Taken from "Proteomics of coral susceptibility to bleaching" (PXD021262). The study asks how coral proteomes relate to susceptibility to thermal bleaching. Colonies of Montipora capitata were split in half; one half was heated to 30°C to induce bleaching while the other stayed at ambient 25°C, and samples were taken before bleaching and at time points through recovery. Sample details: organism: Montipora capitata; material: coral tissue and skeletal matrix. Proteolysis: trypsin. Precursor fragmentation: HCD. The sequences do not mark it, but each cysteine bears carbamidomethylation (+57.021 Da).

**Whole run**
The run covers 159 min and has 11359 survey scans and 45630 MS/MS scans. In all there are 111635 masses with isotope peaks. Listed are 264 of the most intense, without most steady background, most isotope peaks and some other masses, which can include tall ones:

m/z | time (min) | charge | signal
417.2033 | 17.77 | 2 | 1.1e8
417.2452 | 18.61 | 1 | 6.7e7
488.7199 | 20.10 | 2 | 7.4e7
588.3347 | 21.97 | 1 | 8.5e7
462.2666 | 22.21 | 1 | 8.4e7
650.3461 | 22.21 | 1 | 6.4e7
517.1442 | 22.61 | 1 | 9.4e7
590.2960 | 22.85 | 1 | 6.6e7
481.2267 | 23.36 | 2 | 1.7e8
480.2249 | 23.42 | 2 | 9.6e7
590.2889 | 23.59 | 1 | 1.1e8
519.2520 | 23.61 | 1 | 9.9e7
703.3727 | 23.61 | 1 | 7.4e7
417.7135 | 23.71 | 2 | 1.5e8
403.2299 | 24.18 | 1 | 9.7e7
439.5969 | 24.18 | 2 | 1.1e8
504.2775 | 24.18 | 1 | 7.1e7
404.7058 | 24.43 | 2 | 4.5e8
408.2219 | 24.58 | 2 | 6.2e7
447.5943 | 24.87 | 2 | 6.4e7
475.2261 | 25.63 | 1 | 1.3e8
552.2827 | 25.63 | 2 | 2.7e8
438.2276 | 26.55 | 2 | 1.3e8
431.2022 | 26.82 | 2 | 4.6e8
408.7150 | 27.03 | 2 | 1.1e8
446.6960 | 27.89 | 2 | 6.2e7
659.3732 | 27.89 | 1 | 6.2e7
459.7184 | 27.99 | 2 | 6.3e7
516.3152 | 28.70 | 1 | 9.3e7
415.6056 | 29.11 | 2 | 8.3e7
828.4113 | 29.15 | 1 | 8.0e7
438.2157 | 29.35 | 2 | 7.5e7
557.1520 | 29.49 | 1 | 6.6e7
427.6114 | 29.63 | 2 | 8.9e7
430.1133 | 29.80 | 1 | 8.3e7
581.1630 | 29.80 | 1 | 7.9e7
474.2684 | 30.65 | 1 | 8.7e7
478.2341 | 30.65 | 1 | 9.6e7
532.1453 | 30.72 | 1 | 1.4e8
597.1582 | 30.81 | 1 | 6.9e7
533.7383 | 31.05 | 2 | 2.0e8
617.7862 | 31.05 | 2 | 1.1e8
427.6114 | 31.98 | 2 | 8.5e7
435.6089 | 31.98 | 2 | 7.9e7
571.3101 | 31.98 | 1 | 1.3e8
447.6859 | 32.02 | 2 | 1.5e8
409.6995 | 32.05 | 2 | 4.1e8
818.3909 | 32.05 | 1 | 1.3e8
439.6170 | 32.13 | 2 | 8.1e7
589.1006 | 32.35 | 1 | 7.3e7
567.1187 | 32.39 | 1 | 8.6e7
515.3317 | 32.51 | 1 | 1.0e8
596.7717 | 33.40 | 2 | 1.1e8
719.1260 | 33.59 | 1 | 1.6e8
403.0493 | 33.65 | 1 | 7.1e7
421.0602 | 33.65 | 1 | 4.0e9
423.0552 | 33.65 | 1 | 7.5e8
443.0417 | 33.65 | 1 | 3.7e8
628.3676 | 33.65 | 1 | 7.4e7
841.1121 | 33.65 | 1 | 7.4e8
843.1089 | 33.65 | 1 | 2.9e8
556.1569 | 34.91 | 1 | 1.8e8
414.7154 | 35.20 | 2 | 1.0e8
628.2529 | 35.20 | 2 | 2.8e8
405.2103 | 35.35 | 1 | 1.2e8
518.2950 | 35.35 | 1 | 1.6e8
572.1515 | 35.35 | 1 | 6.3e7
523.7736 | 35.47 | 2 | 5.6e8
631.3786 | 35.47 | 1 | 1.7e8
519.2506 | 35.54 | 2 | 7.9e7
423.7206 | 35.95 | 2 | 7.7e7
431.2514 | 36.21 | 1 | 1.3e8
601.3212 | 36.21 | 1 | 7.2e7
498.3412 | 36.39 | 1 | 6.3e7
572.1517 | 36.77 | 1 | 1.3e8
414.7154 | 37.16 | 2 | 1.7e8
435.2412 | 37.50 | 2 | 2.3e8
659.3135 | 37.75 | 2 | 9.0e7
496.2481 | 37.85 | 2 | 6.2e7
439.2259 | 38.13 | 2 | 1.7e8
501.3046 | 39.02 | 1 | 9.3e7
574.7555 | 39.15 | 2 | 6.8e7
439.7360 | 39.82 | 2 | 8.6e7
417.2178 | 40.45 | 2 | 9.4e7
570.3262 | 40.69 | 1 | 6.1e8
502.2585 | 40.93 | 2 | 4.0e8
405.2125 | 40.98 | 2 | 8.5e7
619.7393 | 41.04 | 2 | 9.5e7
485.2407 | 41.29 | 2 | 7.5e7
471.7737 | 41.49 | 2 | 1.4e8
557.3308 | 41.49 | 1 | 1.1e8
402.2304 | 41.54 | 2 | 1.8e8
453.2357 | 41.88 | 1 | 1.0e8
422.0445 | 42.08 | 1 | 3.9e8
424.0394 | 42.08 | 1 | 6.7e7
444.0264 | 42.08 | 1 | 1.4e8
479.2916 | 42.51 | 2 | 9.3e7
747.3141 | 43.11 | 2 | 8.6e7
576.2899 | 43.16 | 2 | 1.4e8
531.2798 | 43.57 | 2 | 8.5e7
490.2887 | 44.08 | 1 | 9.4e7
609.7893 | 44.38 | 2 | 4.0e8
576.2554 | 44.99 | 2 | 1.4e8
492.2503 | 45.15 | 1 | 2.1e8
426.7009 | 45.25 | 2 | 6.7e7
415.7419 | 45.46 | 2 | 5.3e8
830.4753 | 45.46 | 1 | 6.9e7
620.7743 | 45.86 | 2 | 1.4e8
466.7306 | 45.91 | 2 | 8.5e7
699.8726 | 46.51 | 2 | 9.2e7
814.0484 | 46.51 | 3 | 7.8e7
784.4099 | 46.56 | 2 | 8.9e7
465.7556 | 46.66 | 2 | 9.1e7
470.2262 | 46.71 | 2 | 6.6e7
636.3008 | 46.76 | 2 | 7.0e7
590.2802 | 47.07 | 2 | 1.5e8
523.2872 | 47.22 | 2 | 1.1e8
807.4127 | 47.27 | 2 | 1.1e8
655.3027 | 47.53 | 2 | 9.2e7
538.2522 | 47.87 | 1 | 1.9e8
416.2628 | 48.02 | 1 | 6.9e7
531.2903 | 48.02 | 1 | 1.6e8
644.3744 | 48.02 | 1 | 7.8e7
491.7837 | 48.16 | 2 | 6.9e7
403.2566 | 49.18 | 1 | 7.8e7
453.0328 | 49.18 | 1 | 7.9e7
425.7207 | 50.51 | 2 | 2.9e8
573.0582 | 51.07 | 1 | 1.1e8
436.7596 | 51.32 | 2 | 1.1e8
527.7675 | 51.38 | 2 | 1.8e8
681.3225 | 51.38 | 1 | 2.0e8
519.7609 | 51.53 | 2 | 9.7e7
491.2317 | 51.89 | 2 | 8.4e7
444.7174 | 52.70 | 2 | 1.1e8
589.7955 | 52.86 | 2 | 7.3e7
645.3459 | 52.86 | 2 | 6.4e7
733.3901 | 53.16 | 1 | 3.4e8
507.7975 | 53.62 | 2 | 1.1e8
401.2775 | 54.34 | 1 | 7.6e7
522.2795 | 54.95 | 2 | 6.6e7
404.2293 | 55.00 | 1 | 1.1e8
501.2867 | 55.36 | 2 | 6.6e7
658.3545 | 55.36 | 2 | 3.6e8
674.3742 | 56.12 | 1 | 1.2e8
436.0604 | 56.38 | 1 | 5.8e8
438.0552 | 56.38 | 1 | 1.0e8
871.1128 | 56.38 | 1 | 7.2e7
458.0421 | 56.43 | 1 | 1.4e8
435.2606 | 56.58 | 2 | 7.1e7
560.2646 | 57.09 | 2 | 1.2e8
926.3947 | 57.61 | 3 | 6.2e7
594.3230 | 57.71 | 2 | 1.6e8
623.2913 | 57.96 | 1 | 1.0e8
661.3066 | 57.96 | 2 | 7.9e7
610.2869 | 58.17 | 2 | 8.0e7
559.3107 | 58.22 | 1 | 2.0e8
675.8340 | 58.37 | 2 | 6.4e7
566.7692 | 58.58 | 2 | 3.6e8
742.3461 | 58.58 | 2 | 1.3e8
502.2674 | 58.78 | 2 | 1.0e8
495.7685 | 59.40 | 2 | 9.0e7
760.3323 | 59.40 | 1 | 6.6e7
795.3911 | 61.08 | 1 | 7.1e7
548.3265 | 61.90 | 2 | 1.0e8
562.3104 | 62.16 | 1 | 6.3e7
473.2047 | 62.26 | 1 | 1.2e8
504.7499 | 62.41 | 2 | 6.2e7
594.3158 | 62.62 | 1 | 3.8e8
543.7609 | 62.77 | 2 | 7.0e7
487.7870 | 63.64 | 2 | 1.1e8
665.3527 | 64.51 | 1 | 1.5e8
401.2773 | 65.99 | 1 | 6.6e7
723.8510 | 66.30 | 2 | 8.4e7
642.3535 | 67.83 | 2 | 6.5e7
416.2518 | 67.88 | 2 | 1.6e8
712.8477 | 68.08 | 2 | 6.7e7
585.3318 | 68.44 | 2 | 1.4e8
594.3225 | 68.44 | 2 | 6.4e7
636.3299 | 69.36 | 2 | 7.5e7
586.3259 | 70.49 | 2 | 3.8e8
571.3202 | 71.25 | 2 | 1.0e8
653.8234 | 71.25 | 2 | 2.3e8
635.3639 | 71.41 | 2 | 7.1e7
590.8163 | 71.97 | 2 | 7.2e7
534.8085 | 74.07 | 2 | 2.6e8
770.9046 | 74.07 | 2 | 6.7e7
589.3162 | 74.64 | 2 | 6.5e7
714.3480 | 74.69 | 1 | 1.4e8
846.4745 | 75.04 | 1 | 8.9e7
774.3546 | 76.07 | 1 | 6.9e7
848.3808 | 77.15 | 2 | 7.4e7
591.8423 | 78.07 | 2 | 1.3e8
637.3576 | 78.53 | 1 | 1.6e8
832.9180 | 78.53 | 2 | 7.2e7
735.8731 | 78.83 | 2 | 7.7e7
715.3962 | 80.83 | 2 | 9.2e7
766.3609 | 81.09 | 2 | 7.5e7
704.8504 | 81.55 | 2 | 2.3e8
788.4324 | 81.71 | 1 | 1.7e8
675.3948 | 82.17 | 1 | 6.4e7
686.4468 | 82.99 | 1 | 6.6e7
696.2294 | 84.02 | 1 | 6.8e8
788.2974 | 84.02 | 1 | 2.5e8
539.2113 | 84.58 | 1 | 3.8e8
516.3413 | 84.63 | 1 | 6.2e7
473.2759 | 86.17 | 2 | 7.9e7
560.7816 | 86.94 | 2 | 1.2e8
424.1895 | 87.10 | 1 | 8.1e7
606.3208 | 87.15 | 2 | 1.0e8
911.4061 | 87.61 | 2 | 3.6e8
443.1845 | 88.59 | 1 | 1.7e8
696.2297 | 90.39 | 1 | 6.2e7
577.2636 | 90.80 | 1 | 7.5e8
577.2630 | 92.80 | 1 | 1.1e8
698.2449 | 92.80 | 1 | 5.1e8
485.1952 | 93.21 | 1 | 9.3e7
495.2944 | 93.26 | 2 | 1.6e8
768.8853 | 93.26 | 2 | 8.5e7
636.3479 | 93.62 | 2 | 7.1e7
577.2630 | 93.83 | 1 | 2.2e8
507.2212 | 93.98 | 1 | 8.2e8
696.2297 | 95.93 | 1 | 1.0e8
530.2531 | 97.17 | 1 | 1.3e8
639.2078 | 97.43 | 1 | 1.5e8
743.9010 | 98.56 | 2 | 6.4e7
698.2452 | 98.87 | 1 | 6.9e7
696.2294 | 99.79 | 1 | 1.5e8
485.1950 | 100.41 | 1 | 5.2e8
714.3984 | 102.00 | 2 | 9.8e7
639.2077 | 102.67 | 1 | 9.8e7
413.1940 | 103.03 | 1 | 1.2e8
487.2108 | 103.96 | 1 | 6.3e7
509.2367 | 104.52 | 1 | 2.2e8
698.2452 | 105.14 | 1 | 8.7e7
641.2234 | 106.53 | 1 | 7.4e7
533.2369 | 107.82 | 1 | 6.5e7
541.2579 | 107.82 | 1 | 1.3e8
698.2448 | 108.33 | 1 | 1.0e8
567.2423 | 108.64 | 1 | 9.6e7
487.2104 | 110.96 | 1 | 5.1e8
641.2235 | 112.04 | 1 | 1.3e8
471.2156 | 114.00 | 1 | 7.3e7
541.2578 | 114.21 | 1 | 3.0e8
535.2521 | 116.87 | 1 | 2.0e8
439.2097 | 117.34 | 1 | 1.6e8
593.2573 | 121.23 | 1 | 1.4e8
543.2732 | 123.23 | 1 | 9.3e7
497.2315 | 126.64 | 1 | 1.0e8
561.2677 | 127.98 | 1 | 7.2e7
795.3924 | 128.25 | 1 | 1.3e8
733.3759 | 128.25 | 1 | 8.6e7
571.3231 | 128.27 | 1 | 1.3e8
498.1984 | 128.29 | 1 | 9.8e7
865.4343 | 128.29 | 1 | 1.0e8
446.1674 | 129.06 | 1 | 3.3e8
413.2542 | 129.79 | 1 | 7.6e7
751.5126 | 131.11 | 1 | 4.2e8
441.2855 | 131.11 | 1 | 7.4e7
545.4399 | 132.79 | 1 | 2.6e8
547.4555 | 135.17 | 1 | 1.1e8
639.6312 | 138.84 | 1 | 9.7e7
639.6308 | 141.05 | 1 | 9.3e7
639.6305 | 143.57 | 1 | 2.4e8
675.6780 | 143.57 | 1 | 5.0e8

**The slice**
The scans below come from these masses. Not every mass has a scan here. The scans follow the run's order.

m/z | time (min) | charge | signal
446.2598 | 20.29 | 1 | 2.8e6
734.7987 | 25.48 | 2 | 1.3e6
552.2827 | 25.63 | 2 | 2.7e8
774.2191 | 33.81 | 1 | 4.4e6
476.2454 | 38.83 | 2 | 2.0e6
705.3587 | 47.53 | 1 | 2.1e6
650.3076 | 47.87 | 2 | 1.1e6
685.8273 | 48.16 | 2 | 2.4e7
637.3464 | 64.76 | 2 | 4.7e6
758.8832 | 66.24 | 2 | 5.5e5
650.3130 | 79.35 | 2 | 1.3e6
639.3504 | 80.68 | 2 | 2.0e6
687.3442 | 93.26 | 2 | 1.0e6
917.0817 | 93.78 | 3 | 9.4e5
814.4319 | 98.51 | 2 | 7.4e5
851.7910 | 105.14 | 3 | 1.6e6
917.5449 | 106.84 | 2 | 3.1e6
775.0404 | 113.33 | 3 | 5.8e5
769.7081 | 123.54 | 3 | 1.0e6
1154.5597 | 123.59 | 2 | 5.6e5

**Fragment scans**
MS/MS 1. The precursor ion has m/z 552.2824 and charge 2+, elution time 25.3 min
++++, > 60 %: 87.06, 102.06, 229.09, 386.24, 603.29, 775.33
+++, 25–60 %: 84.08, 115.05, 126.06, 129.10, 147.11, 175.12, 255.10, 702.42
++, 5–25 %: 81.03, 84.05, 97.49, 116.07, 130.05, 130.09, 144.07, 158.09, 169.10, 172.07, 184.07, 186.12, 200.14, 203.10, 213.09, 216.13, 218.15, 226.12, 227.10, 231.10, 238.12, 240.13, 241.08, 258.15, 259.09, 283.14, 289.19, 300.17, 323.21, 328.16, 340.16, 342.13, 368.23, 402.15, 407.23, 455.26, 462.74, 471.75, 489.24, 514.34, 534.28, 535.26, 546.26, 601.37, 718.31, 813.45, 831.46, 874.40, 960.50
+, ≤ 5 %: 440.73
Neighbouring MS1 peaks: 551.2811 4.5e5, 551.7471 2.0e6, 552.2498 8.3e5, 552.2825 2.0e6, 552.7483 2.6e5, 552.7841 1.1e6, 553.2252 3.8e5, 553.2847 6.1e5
Candidate: no peptide assigned

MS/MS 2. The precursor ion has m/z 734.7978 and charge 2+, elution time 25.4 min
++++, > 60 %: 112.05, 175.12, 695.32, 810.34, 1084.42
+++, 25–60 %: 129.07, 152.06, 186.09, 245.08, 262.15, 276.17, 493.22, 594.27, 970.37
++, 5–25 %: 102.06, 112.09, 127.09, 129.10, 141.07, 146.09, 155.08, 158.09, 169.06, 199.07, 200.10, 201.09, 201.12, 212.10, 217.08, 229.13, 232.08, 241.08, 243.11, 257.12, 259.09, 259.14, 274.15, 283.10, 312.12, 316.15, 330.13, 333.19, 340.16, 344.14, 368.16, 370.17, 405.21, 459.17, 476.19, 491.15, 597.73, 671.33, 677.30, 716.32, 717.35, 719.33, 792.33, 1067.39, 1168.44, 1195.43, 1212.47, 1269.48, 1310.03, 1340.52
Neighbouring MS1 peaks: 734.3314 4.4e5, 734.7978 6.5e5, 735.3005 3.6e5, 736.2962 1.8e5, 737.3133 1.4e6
Candidate: GAAGQNCDTTCASR
Confidence in the match: very strong
What each peak is: Imm-R-NH3 at 112.09 | b2 at 129.07 | y1-NH3 at 158.09 | y1 at 175.12 | int. GQ at 186.09 | int. DT-H2O at 199.07 | b3 at 200.10 | int. DT at 217.08 | a4 at 229.13 | int. QN at 243.11 | b4 at 257.12 | y2 at 262.15 | y3 at 333.19 | b5-NH3 at 368.16 | y4-NH3 at 476.19 | int. NCDT at 491.15 | y4 at 493.22 | y5 at 594.27 | y10-H2O²⁺ at 597.73 | y6-H2O at 677.30 | y6 at 695.32 | y7-H2O at 792.33 | y7 at 810.34 | y8 at 970.37 | y9-NH3 at 1067.39 | y9 at 1084.42 | y10-NH3 at 1195.43 | y10 at 1212.47 | y12 at 1340.52

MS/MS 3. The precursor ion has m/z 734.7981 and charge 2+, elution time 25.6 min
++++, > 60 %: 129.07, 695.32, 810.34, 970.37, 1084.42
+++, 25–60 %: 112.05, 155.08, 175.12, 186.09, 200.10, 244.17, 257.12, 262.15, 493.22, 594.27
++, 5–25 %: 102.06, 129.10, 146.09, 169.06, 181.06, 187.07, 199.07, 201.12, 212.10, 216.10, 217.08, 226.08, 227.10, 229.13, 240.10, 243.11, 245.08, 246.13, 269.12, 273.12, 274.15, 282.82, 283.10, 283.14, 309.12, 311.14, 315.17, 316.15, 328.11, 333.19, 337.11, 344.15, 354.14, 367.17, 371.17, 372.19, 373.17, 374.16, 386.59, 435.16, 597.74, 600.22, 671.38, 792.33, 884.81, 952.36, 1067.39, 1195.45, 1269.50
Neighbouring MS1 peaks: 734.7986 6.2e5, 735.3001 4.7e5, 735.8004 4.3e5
The same precursor as scan 2 and at about the same time. Shared peaks include that scan's y2, y3, y4, y5, y6, y7, y8 and y9.
Candidate: GAAGQNCDTTCASR
Confidence in the match: very strong
What each peak is: b2 at 129.07 | y1 at 175.12 | int. GQ at 186.09 | int. DT-H2O at 199.07 | b3 at 200.10 | int. DT at 217.08 | a4 at 229.13 | int. QN at 243.11 | b4 at 257.12 | y2 at 262.15 | y3 at 333.19 | b5-H2O at 367.17 | int. AGQN at 371.17 | y4 at 493.22 | y5 at 594.27 | y10-H2O²⁺ at 597.74 | y6 at 695.32 | y7-H2O at 792.33 | y7 at 810.34 | y8-H2O at 952.36 | y8 at 970.37 | y9-NH3 at 1067.39 | y9 at 1084.42 | y10-NH3 at 1195.45 | y11 at 1269.50

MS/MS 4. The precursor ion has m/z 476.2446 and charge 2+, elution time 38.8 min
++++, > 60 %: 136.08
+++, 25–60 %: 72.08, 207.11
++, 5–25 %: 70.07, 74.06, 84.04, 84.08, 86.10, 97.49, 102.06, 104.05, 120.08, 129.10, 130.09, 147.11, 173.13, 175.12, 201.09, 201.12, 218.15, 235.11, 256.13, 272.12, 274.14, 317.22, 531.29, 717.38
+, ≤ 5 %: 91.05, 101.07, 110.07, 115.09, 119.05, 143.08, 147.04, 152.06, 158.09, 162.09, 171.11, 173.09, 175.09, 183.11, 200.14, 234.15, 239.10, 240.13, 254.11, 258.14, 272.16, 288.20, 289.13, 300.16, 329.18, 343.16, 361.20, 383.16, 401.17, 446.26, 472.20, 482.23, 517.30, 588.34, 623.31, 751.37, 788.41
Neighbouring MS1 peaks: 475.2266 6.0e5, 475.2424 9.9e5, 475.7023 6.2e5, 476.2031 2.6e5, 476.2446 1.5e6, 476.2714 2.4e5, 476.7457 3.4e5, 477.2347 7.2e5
Candidate: YAEAAEVAK
Confidence in the match: very strong
What each peak is: Imm-V at 72.08 | Imm-E-H2O at 84.04 | Imm-K-NH3 at 84.08 | Imm-E at 102.06 | int. AA-CO at 115.09 | y1-H2O at 129.10 | y1-NH3 at 130.09 | Imm-Y at 136.08 | int. AA at 143.08 | y1 at 147.11 | int. VA at 171.11 | int. AE-CO at 173.09 | y2-H2O at 200.14 | int. AE at 201.09 | y2-NH3 at 201.12 | a2 at 207.11 | y2 at 218.15 | b2 at 235.11 | int. AEA-H2O at 254.11 | int. AEA at 272.12 | int. AEV at 300.16 | y3 at 317.22 | int. AEAA at 343.16 | int. EAAE at 401.17 | y4 at 446.26 | y5 at 517.30 | y6 at 588.34 | y7 at 717.38 | y8 at 788.41

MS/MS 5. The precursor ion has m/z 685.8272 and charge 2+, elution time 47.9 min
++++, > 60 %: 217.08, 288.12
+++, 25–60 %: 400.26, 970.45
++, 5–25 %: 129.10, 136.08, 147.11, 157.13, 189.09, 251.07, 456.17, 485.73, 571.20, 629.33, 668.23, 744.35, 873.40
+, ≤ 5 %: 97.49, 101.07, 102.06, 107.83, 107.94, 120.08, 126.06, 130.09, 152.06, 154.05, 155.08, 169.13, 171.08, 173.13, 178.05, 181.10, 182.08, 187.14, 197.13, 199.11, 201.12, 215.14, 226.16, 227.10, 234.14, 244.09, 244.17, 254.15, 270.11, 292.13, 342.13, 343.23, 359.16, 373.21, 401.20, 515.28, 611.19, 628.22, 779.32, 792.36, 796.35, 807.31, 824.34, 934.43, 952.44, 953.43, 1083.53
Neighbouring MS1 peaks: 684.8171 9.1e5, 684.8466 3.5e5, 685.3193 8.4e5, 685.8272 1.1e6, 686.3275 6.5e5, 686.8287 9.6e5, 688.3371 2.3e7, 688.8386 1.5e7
Candidate: SEAVPEENDGPVK
Confidence in the match: very strong
What each peak is: Imm-E at 102.06 | y1-H2O at 129.10 | y1-NH3 at 130.09 | y1 at 147.11 | int. GP at 155.08 | int. VP-CO at 169.13 | a2 at 189.09 | int. VP at 197.13 | int. PE-CO at 199.11 | b2 at 217.08 | int. PE at 227.10 | int. EN at 244.09 | int. GPV at 254.15 | b3-H2O at 270.11 | b3 at 288.12 | y3 at 343.23 | y4 at 400.26 | y5 at 515.28 | y6 at 629.33 | y10 at 1083.53

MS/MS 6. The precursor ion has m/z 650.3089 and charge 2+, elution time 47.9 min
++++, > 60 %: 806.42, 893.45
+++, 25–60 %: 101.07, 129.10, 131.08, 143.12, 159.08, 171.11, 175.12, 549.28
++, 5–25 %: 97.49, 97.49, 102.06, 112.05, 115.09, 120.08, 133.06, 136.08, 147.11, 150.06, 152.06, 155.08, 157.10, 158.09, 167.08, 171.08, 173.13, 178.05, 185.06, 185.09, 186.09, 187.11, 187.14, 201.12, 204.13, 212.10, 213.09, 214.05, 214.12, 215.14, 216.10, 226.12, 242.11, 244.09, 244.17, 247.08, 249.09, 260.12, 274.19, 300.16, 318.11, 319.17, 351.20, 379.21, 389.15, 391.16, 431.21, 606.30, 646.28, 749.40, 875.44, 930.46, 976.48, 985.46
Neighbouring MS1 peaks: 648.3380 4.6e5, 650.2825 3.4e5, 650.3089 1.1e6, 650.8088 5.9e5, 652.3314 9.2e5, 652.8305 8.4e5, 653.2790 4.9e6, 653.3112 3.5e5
Candidate: SATM(+15.99)SGVTTCLR
Confidence in the match: very strong
What each peak is: a2 at 131.08 | y1-NH3 at 158.09 | b2 at 159.08 | y1 at 175.12 | b3-H2O at 242.11 | b3 at 260.12 | b4-H2O at 389.15 | int. M(+15.99)SGV at 391.16 | y3-NH3 at 431.21 | y4 at 549.28 | y6 at 749.40 | y7 at 806.42 | y8-H2O at 875.44 | y8 at 893.45 | y9-CH4SO at 976.48

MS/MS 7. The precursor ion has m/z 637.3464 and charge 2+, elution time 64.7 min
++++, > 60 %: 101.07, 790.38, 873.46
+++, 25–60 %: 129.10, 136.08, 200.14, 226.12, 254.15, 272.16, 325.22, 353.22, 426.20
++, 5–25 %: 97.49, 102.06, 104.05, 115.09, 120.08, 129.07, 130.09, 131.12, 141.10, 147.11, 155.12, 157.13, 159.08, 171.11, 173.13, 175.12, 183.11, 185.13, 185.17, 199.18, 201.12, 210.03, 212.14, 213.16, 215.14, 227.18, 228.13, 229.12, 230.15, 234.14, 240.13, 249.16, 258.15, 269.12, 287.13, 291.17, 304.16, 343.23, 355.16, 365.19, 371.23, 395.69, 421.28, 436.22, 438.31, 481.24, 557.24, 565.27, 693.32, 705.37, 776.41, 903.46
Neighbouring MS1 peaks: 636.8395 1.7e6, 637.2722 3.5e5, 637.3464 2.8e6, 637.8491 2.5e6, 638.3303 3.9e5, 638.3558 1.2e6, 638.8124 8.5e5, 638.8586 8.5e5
Candidate: LGTVIPQEAMSK
Confidence in the match: very strong
What each peak is: Imm-Q at 101.07 | Imm-E at 102.06 | Imm-M at 104.05 | y1-H2O at 129.10 | y1-NH3 at 130.09 | y1 at 147.11 | b2 at 171.11 | y2 at 234.14 | int. GTV-H2O at 240.13 | b3-H2O at 254.15 | int. GTV at 258.15 | b3 at 272.16 | a4 at 343.23 | b4-H2O at 353.22 | int. PQE at 355.16 | y3 at 365.19 | b4 at 371.23 | y7²⁺ at 395.69 | int. PQEA at 426.20 | y4 at 436.22 | int. PQEAM at 557.24 | y5 at 565.27 | y6 at 693.32 | y7 at 790.38 | y8 at 903.46

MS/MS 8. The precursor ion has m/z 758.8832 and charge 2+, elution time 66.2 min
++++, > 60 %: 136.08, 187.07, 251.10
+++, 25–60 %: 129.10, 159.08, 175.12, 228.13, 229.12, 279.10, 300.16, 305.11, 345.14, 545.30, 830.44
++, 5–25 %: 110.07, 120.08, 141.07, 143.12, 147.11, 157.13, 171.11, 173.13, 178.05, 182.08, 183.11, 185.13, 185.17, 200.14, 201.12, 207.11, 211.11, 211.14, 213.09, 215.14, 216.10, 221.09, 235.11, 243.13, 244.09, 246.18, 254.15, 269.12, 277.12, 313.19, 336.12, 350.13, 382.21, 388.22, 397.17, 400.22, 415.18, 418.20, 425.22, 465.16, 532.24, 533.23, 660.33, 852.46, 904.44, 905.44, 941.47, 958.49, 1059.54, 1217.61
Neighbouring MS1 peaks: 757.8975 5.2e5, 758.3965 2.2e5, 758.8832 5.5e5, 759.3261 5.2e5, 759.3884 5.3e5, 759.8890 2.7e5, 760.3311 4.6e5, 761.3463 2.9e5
Candidate: IGEGTTQGLDGLAER
Confidence in the match: very strong
What each peak is: a2 at 143.12 | b2 at 171.11 | y1 at 175.12 | b3 at 300.16 | y5 at 545.30 | y6 at 660.33 | y8 at 830.44 | y9-NH3 at 941.47 | y9 at 958.49 | y10 at 1059.54 | y12 at 1217.61

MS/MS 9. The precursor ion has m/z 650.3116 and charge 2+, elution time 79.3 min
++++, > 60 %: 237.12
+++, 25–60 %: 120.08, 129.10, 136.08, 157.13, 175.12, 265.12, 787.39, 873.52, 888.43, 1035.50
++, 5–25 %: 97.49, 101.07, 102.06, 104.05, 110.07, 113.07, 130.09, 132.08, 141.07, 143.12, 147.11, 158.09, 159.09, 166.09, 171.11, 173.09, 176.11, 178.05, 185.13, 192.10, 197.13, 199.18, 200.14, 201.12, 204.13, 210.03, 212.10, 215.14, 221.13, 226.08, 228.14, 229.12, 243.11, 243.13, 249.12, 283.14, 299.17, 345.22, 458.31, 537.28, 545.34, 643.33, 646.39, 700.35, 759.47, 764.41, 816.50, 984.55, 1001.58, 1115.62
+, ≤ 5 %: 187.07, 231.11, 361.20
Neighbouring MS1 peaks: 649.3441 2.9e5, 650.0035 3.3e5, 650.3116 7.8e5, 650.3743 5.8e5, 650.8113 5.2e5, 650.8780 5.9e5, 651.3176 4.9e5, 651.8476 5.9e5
Candidate: TYFTSGPNAWR
Confidence in the match: very strong
What each peak is: Imm-F at 120.08 | Imm-Y at 136.08 | y1-NH3 at 158.09 | Imm-W at 159.09 | y1 at 175.12 | int. PN at 212.10 | int. FT-CO at 221.13 | int. FT-H2O at 231.11 | a2 at 237.12 | int. FT at 249.12 | b2 at 265.12 | int. PNA at 283.14 | y2 at 361.20 | y5 at 643.33 | y6 at 700.35 | y7 at 787.39 | y8 at 888.43 | y9 at 1035.50
Probably mixed in: AINQGGLTSIGLR/2 at m/z 650.37, with b2 at 185.13 | b3 at 299.17 | y3 at 345.22 | y4 at 458.31 | y5 at 545.34 | y6 at 646.39 | y7 at 759.47 | y8 at 816.50 | y9 at 873.52 | y10 at 1001.58 | y11 at 1115.62

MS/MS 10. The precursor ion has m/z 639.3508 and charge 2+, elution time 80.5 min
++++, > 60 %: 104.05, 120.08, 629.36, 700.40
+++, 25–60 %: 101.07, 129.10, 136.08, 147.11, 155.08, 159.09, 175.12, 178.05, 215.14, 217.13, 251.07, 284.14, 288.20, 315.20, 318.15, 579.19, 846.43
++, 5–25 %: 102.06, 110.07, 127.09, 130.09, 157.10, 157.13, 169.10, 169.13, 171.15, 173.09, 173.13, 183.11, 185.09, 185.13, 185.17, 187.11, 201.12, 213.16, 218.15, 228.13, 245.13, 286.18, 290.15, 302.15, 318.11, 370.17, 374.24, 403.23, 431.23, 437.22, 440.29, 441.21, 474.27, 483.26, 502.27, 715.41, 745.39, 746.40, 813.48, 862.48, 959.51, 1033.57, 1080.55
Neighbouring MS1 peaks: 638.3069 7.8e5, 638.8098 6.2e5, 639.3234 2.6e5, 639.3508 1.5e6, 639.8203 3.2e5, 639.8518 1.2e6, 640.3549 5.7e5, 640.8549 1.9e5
Candidate: FPGYLAPSANLK
Confidence in the match: very strong
What each peak is: Imm-F at 120.08 | y1-H2O at 129.10 | y1-NH3 at 130.09 | Imm-Y at 136.08 | y1 at 147.11 | a2 at 217.13 | b2 at 245.13 | b3-H2O at 284.14 | b3 at 302.15 | int. PGY at 318.15 | int. PSAN at 370.17 | y3 at 374.24 | int. PGYL at 431.23 | int. PSANL at 483.26 | int. PGYLA at 502.27 | y6 at 629.36 | y7 at 700.40 | y8 at 813.48 | y9-NH3 at 959.51 | y10 at 1033.57

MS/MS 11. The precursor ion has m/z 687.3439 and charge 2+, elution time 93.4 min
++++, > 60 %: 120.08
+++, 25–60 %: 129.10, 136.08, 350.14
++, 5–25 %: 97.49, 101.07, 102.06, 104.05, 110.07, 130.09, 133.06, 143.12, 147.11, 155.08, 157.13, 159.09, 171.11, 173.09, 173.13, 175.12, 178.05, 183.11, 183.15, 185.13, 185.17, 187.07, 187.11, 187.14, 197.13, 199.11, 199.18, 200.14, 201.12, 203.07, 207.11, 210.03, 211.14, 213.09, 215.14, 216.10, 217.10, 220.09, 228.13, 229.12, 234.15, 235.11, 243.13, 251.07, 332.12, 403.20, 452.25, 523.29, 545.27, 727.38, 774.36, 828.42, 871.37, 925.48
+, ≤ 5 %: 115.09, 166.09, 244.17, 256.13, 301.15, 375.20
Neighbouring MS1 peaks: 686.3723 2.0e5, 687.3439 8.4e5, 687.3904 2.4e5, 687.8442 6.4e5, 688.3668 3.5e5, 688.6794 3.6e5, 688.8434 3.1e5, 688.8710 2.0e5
Candidate: FSDVPTGFAAFSK
Confidence in the match: very strong
What each peak is: Imm-F at 120.08 | y1-H2O at 129.10 | y1-NH3 at 130.09 | y1 at 147.11 | a2 at 207.11 | b2-H2O at 217.10 | y2 at 234.15 | b2 at 235.11 | int. PTG at 256.13 | b3-H2O at 332.12 | b3 at 350.14 | int. PTGF at 403.20 | y4 at 452.25 | y5 at 523.29 | int. PTGFAA at 545.27 | y7 at 727.38 | y8 at 828.42 | y9 at 925.48

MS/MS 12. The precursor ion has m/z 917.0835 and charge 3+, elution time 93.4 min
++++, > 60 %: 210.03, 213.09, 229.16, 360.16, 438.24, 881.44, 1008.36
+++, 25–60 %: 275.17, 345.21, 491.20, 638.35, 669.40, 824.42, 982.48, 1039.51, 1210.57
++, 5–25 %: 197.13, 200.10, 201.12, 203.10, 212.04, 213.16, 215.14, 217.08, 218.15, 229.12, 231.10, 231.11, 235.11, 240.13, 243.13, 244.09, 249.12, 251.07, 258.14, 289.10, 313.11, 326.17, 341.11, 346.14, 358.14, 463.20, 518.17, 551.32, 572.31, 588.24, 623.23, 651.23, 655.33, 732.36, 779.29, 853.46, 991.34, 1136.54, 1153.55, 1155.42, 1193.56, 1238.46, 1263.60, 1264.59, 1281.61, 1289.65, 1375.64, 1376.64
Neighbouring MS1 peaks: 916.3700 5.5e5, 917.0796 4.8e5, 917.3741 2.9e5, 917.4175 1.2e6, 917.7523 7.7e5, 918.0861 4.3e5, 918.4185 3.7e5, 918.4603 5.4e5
Candidate: VIPDFMCQGGDFTAGNGTGGESIYGAK
Confidence in the match: very strong
What each peak is: y2-NH3 at 201.12 | b2 at 213.16 | y2 at 218.15 | int. GGE at 244.09 | y3-NH3 at 258.14 | y3 at 275.17 | int. IPD at 326.17 | int. QGGD at 358.14 | int. PDF at 360.16 | y4 at 438.24 | int. PDFM at 491.20 | y5 at 551.32 | b5 at 572.31 | y6 at 638.35 | int. PDFMC at 651.23 | int. PDFMCQ at 779.29 | y8 at 824.42 | y9 at 881.44 | y10 at 982.48 | y11 at 1039.51 | y12 at 1153.55 | y13 at 1210.57 | y14-H2O at 1263.60 | y14-NH3 at 1264.59 | y14 at 1281.61

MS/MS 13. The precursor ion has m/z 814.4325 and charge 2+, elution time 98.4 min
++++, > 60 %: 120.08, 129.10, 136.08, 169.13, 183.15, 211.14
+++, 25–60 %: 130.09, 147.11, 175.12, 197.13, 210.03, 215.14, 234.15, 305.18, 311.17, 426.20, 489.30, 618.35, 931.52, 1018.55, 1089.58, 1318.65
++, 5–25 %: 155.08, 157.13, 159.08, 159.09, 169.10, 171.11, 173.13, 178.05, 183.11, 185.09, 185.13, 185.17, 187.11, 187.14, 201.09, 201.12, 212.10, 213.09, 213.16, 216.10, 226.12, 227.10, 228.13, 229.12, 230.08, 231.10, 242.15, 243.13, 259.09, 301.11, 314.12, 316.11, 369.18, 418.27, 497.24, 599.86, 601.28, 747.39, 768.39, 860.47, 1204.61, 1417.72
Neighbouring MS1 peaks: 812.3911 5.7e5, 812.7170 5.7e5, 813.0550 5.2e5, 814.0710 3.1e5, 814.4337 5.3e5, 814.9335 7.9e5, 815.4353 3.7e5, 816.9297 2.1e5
Candidate: LPVNDASALEEALASK
Confidence in the match: very strong
What each peak is: y1-H2O at 129.10 | y1-NH3 at 130.09 | y1 at 147.11 | a2 at 183.15 | b2 at 211.14 | y2 at 234.15 | int. NDA at 301.11 | y3 at 305.18 | int. PVN at 311.17 | y4 at 418.27 | int. PVND at 426.20 | y5 at 489.30 | int. PVNDA at 497.24 | y6 at 618.35 | y7 at 747.39 | b8 at 768.39 | y8 at 860.47 | y9 at 931.52 | y10 at 1018.55 | y11 at 1089.58 | y12 at 1204.61 | y13 at 1318.65 | y14 at 1417.72

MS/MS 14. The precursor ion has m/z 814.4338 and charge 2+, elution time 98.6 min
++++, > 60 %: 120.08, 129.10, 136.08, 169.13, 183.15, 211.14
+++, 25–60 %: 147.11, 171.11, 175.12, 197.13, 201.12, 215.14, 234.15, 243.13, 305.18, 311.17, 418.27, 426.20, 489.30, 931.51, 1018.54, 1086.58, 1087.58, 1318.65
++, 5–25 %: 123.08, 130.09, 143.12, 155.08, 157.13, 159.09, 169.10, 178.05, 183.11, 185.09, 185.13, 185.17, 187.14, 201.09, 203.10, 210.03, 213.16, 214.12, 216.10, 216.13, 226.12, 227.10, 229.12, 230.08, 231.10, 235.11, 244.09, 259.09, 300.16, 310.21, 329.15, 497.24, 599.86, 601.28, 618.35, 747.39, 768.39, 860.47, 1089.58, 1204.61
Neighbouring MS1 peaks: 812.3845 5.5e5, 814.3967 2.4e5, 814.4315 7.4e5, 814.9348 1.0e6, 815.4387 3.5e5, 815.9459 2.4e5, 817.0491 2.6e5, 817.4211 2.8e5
The same precursor as scan 13 and at about the same time. The peaks in common include scan 13's y6, y7, y8, y9, y10, y11, y12 and y13.
Candidate: LPVNDASALEEALASK
Confidence in the match: very strong
What each peak is: y1-H2O at 129.10 | y1-NH3 at 130.09 | y1 at 147.11 | a2 at 183.15 | b2 at 211.14 | y2-H2O at 216.13 | y2 at 234.15 | y3 at 305.18 | b3 at 310.21 | int. PVN at 311.17 | int. VND at 329.15 | y4 at 418.27 | int. PVND at 426.20 | y5 at 489.30 | int. PVNDA at 497.24 | y6 at 618.35 | y7 at 747.39 | b8 at 768.39 | y8 at 860.47 | y9 at 931.51 | y10 at 1018.54 | y11 at 1089.58 | y12 at 1204.61 | y13 at 1318.65

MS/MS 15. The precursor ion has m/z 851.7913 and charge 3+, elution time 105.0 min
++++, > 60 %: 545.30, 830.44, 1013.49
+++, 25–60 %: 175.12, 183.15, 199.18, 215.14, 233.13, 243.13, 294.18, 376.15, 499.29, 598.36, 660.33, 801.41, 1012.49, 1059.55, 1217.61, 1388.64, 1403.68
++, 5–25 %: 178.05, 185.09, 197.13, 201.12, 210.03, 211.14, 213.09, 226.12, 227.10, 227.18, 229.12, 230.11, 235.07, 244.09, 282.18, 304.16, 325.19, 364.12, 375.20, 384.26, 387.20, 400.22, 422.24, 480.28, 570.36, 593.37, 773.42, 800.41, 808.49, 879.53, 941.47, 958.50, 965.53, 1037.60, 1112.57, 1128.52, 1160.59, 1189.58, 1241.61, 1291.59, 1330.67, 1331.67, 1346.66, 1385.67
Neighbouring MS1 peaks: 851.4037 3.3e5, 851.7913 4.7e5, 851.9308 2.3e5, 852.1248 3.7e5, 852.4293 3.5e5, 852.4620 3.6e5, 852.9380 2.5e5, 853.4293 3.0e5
Compared with scan 8, the neutral mass is about 1036.60 Da heavier. Recurring here: that scan's y1, y5, y6, y8, y9, y10 and y12.
Candidate: VDKGVVPLAGTIGEGTTQGLDGLAER
Confidence in the match: very strong
What each peak is: y1 at 175.12 | int. PL-CO at 183.15 | int. VP at 197.13 | int. LD-CO at 201.12 | int. PL at 211.14 | int. TI at 215.14 | int. LD at 229.12 | int. TQ at 230.11 | int. GEG at 244.09 | int. PLA at 282.18 | y2 at 304.16 | b3-H2O at 325.19 | y3 at 375.20 | int. KGVV at 384.26 | b4 at 400.22 | b5 at 499.29 | y5 at 545.30 | a6 at 570.36 | b6 at 598.36 | y6 at 660.33 | y7 at 773.42 | y16-H2O²⁺ at 800.41 | b8 at 808.49 | y8 at 830.44 | b9 at 879.53 | y9-NH3 at 941.47 | y9 at 958.50 | b11 at 1037.60 | y10 at 1059.55 | y11 at 1160.59 | y12 at 1217.61 | y13 at 1346.66 | y14-H2O at 1385.67 | y14 at 1403.68

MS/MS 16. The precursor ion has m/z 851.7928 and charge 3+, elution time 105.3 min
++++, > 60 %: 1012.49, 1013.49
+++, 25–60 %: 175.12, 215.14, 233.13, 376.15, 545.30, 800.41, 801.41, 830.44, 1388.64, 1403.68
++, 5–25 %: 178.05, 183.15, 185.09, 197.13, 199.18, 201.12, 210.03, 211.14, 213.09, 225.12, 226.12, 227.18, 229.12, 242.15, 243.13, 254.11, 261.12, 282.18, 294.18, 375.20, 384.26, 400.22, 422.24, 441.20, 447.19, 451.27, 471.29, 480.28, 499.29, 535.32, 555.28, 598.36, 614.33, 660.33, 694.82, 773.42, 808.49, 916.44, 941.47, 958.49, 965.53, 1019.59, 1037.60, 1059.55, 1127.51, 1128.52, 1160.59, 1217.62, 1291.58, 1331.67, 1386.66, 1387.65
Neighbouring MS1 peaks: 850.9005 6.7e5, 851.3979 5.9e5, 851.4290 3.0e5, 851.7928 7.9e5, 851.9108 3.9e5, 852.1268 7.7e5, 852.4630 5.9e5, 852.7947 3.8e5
Same precursor as scan 15 and at about the same time. Recurring here: that scan's y6, y7, y8, y9, y10, y11, y12 and y14.
Candidate: VDKGVVPLAGTIGEGTTQGLDGLAER
Confidence in the match: very strong
What each peak is: y1 at 175.12 | int. LAG at 242.15 | int. PLA at 282.18 | y3 at 375.20 | int. KGVV at 384.26 | b4 at 400.22 | a5 at 471.29 | b5 at 499.29 | y5 at 545.30 | b6 at 598.36 | y6 at 660.33 | y7 at 773.42 | y16-H2O²⁺ at 800.41 | b8 at 808.49 | y8 at 830.44 | y9-NH3 at 941.47 | y9 at 958.49 | b11-H2O at 1019.59 | b11 at 1037.60 | y10 at 1059.55 | y11 at 1160.59 | y12 at 1217.62 | y14 at 1403.68

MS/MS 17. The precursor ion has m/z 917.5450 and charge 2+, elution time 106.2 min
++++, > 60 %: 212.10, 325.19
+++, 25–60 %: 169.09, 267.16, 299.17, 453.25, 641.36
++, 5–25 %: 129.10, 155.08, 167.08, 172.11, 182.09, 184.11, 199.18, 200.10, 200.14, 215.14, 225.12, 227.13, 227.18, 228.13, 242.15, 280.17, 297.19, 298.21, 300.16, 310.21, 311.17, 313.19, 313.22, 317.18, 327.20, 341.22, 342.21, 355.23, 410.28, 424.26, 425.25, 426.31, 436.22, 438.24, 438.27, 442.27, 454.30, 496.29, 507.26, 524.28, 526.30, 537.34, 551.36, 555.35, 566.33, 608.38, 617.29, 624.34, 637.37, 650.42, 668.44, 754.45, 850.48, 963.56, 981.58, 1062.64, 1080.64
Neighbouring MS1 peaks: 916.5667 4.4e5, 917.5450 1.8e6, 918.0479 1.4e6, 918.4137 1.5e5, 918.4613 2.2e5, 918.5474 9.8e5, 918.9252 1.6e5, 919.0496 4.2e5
Candidate: LLAGVTIAQGGVLPNIQAV
Confidence in the match: very strong
What each peak is: a2 at 199.18 | b2 at 227.18 | int. AGV at 228.13 | int. LAG at 242.15 | b3 at 298.21 | y3-H2O at 299.17 | y3-NH3 at 300.16 | int. VLP at 310.21 | int. IAQ at 313.19 | y3 at 317.18 | int. LPN at 325.19 | int. GGVL at 327.20 | int. LAGV at 341.22 | b4 at 355.23 | int. VLPN at 424.26 | a5 at 426.31 | int. LPNI at 438.27 | int. PNIQ at 453.25 | b5 at 454.30 | int. PNIQA at 524.28 | b6-H2O at 537.34 | b6 at 555.35 | y6-NH3 at 624.34 | y6 at 641.36 | b7-H2O at 650.42 | b7 at 668.44 | y7 at 754.45 | b11-H2O at 963.56 | b11 at 981.58 | b12-H2O at 1062.64 | b12 at 1080.64

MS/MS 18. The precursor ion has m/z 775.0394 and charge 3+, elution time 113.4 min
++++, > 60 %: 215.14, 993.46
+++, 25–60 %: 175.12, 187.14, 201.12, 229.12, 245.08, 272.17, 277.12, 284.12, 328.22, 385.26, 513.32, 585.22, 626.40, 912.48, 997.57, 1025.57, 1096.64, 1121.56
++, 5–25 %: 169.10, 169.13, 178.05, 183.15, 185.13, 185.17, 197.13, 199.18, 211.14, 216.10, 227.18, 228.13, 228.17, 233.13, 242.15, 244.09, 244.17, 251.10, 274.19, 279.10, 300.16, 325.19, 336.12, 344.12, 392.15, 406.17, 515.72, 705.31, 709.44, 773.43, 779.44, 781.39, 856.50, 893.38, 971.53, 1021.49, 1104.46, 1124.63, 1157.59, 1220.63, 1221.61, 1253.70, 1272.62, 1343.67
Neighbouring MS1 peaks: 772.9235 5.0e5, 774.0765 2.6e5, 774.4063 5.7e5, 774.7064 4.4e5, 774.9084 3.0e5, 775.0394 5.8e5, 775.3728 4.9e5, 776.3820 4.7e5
Candidate: ALDEFEIPADGEDFM(+15.99)IQLPR at M+1
Confidence in the match: very strong
What each peak is: y1 at 175.12 | b2 at 185.13 | y2 at 272.17 | b3 at 300.16 | y3 at 385.26 | y4 at 513.32 | y5 at 626.40 | b6 at 705.31 | y6-CH4SO at 709.44 | y6 at 773.43 | y7-CH4SO at 856.50 | y8-CH4SO at 971.53 | y10-CH4SO at 1157.59 | y11-CH4SO at 1272.62 | y12-CH4SO at 1343.67

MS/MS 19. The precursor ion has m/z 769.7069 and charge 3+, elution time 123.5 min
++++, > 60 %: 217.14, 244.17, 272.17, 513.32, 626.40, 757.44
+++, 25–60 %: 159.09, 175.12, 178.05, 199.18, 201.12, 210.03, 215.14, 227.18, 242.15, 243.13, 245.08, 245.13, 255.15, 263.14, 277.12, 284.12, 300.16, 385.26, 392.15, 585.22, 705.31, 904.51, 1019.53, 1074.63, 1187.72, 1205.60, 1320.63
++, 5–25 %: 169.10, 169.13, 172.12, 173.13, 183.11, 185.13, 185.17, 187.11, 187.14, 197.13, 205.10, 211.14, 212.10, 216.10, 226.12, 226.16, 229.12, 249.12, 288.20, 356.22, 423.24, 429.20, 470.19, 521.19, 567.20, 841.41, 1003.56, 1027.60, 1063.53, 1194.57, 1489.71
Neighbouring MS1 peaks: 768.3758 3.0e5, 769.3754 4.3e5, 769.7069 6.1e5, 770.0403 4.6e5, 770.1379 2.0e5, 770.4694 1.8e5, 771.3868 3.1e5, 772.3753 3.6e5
Candidate: ALDEFEIPADGEDFMIQLPR at M+1
Confidence in the match: very strong
What each peak is: y1 at 175.12 | b2 at 185.13 | y2-NH3 at 255.15 | y2 at 272.17 | int. PAD at 284.12 | b3 at 300.16 | y3 at 385.26 | int. DEF at 392.15 | b4 at 429.20 | int. PADGE at 470.19 | y4 at 513.32 | int. DEFE at 521.19 | int. PADGED at 585.22 | y5 at 626.40 | b6 at 705.31 | y6 at 757.44 | y7 at 904.51 | y8 at 1019.53 | y10 at 1205.60 | y11 at 1320.63

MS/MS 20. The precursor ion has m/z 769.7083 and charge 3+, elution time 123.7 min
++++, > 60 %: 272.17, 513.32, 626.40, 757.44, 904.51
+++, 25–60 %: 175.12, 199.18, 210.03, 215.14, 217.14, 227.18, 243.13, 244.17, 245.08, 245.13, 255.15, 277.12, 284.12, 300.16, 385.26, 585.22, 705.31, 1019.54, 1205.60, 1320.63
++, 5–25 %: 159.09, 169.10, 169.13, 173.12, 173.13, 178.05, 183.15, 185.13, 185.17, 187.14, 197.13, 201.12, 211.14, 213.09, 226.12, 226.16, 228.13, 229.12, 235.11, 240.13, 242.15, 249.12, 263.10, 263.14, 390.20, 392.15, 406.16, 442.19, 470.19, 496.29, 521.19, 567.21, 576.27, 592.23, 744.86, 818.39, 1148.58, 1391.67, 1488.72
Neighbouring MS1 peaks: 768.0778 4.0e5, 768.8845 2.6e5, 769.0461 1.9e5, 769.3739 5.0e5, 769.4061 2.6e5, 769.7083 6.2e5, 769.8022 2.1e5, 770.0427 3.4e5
Candidate: ALDEFEIPADGEDFMIQLPR at M+1
Confidence in the match: very strong
What each peak is: int. PA at 169.10 | y1 at 175.12 | int. IP-CO at 183.15 | b2 at 185.13 | int. LD-CO at 201.12 | int. IP at 211.14 | int. EI-CO at 215.14 | int. MI-CO at 217.14 | int. LD at 229.12 | int. DF-CO at 235.11 | int. IQ at 242.15 | int. EI at 243.13 | int. DE at 245.08 | int. MI at 245.13 | int. EF-CO at 249.12 | y2-NH3 at 255.15 | int. DF at 263.10 | y2 at 272.17 | int. EF at 277.12 | int. PAD at 284.12 | b3 at 300.16 | y3 at 385.26 | int. FEI at 390.20 | int. DEF at 392.15 | int. EFE at 406.16 | int. PADGE at 470.19 | y4-NH3 at 496.29 | y4 at 513.32 | int. DEFE at 521.19 | b5 at 576.27 | int. PADGED at 585.22 | y5 at 626.40 | b6 at 705.31 | y13²⁺ at 744.86 | y6 at 757.44 | b7 at 818.39 | y7 at 904.51 | y8 at 1019.54 | y9 at 1148.58 | y10 at 1205.60 | y11 at 1320.63 | y12 at 1391.67 | y13 at 1488.72

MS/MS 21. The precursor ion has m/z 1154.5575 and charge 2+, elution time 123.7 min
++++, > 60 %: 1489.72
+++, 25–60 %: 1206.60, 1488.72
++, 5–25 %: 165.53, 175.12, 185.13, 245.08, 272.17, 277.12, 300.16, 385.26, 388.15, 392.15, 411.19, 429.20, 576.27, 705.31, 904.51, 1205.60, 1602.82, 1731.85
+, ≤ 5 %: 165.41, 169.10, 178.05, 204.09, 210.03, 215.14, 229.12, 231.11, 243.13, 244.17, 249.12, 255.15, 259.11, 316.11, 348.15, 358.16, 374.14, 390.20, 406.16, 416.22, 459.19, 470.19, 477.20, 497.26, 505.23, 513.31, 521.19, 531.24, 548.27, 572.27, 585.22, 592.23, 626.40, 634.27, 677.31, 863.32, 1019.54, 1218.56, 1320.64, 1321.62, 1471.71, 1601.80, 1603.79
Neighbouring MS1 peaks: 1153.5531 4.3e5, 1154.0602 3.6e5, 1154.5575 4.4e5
Candidate: ALDEFEIPADGEDFMIQLPR at M+2
Confidence in the match: very strong
What each peak is: y1 at 175.12 | b2 at 185.13 | y2-NH3 at 255.15 | y2 at 272.17 | b3 at 300.16 | int. LDE at 358.16 | int. DEF-H2O at 374.14 | y3 at 385.26 | int. EFE-H2O at 388.15 | int. FEI at 390.20 | int. DEF at 392.15 | int. EFE at 406.16 | b4-H2O at 411.19 | b4 at 429.20 | int. PADGE at 470.19 | int. LDEF at 505.23 | y4 at 513.31 | int. DEFE at 521.19 | a5 at 548.27 | b5 at 576.27 | int. PADGED at 585.22 | y5 at 626.40 | a6 at 677.31 | b6 at 705.31 | y7 at 904.51 | y8 at 1019.54 | y10 at 1205.60 | y10 isotope at 1206.60 | y11 at 1320.64 | y13 at 1488.72 | y13 isotope at 1489.72 | y14 at 1601.80 | y14 isotope at 1602.82

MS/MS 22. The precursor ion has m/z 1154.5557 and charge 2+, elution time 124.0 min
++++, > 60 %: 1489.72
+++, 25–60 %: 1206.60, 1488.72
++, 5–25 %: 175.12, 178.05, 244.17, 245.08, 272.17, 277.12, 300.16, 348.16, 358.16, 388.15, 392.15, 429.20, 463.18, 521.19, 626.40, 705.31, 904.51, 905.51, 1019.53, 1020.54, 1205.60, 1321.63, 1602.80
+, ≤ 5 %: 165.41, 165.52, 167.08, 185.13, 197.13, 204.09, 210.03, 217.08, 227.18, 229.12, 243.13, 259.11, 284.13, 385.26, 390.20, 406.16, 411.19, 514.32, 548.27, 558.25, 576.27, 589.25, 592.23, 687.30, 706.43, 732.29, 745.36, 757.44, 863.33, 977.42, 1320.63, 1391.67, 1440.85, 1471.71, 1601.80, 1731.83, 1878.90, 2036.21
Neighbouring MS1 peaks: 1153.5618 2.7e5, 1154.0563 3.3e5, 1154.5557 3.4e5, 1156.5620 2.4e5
Candidate: ALDEFEIPADGEDFMIQLPR at M+2
Confidence in the match: very strong
What each peak is: y1 at 175.12 | b2 at 185.13 | y2 at 272.17 | int. PAD at 284.13 | b3 at 300.16 | int. LDE at 358.16 | y3 at 385.26 | int. EFE-H2O at 388.15 | int. FEI at 390.20 | int. DEF at 392.15 | int. EFE at 406.16 | b4-H2O at 411.19 | b4 at 429.20 | int. DEFE at 521.19 | a5 at 548.27 | b5 at 576.27 | y5 at 626.40 | b6-H2O at 687.30 | b6 at 705.31 | y6 at 757.44 | y7 at 904.51 | y7 isotope at 905.51 | y8 at 1019.53 | y8 isotope at 1020.54 | y10 at 1205.60 | y10 isotope at 1206.60 | y11 at 1320.63 | y11 isotope at 1321.63 | y12 at 1391.67 | y13 at 1488.72 | y13 isotope at 1489.72 | y14 at 1601.80 | y14 isotope at 1602.80

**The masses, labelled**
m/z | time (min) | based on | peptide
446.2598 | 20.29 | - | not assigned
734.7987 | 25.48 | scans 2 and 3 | GAAGQNCDTTCASR
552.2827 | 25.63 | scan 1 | not assigned
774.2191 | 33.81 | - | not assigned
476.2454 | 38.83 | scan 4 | YAEAAEVAK
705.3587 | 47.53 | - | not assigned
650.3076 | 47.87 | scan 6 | SATM(+15.99)SGVTTCLR
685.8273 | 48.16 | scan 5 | SEAVPEENDGPVK
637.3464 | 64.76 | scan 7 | LGTVIPQEAMSK
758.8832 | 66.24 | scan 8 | IGEGTTQGLDGLAER
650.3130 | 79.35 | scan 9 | TYFTSGPNAWR
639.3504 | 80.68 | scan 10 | FPGYLAPSANLK
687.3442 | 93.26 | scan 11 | FSDVPTGFAAFSK
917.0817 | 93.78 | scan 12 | VIPDFMCQGGDFTAGNGTGGESIYGAK
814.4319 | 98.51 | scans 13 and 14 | LPVNDASALEEALASK
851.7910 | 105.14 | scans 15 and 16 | VDKGVVPLAGTIGEGTTQGLDGLAER
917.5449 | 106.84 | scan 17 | LLAGVTIAQGGVLPNIQAV
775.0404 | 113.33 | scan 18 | ALDEFEIPADGEDFM(+15.99)IQLPR at M+1
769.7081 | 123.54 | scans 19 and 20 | ALDEFEIPADGEDFMIQLPR at M+1
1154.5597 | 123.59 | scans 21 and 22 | ALDEFEIPADGEDFMIQLPR at M+2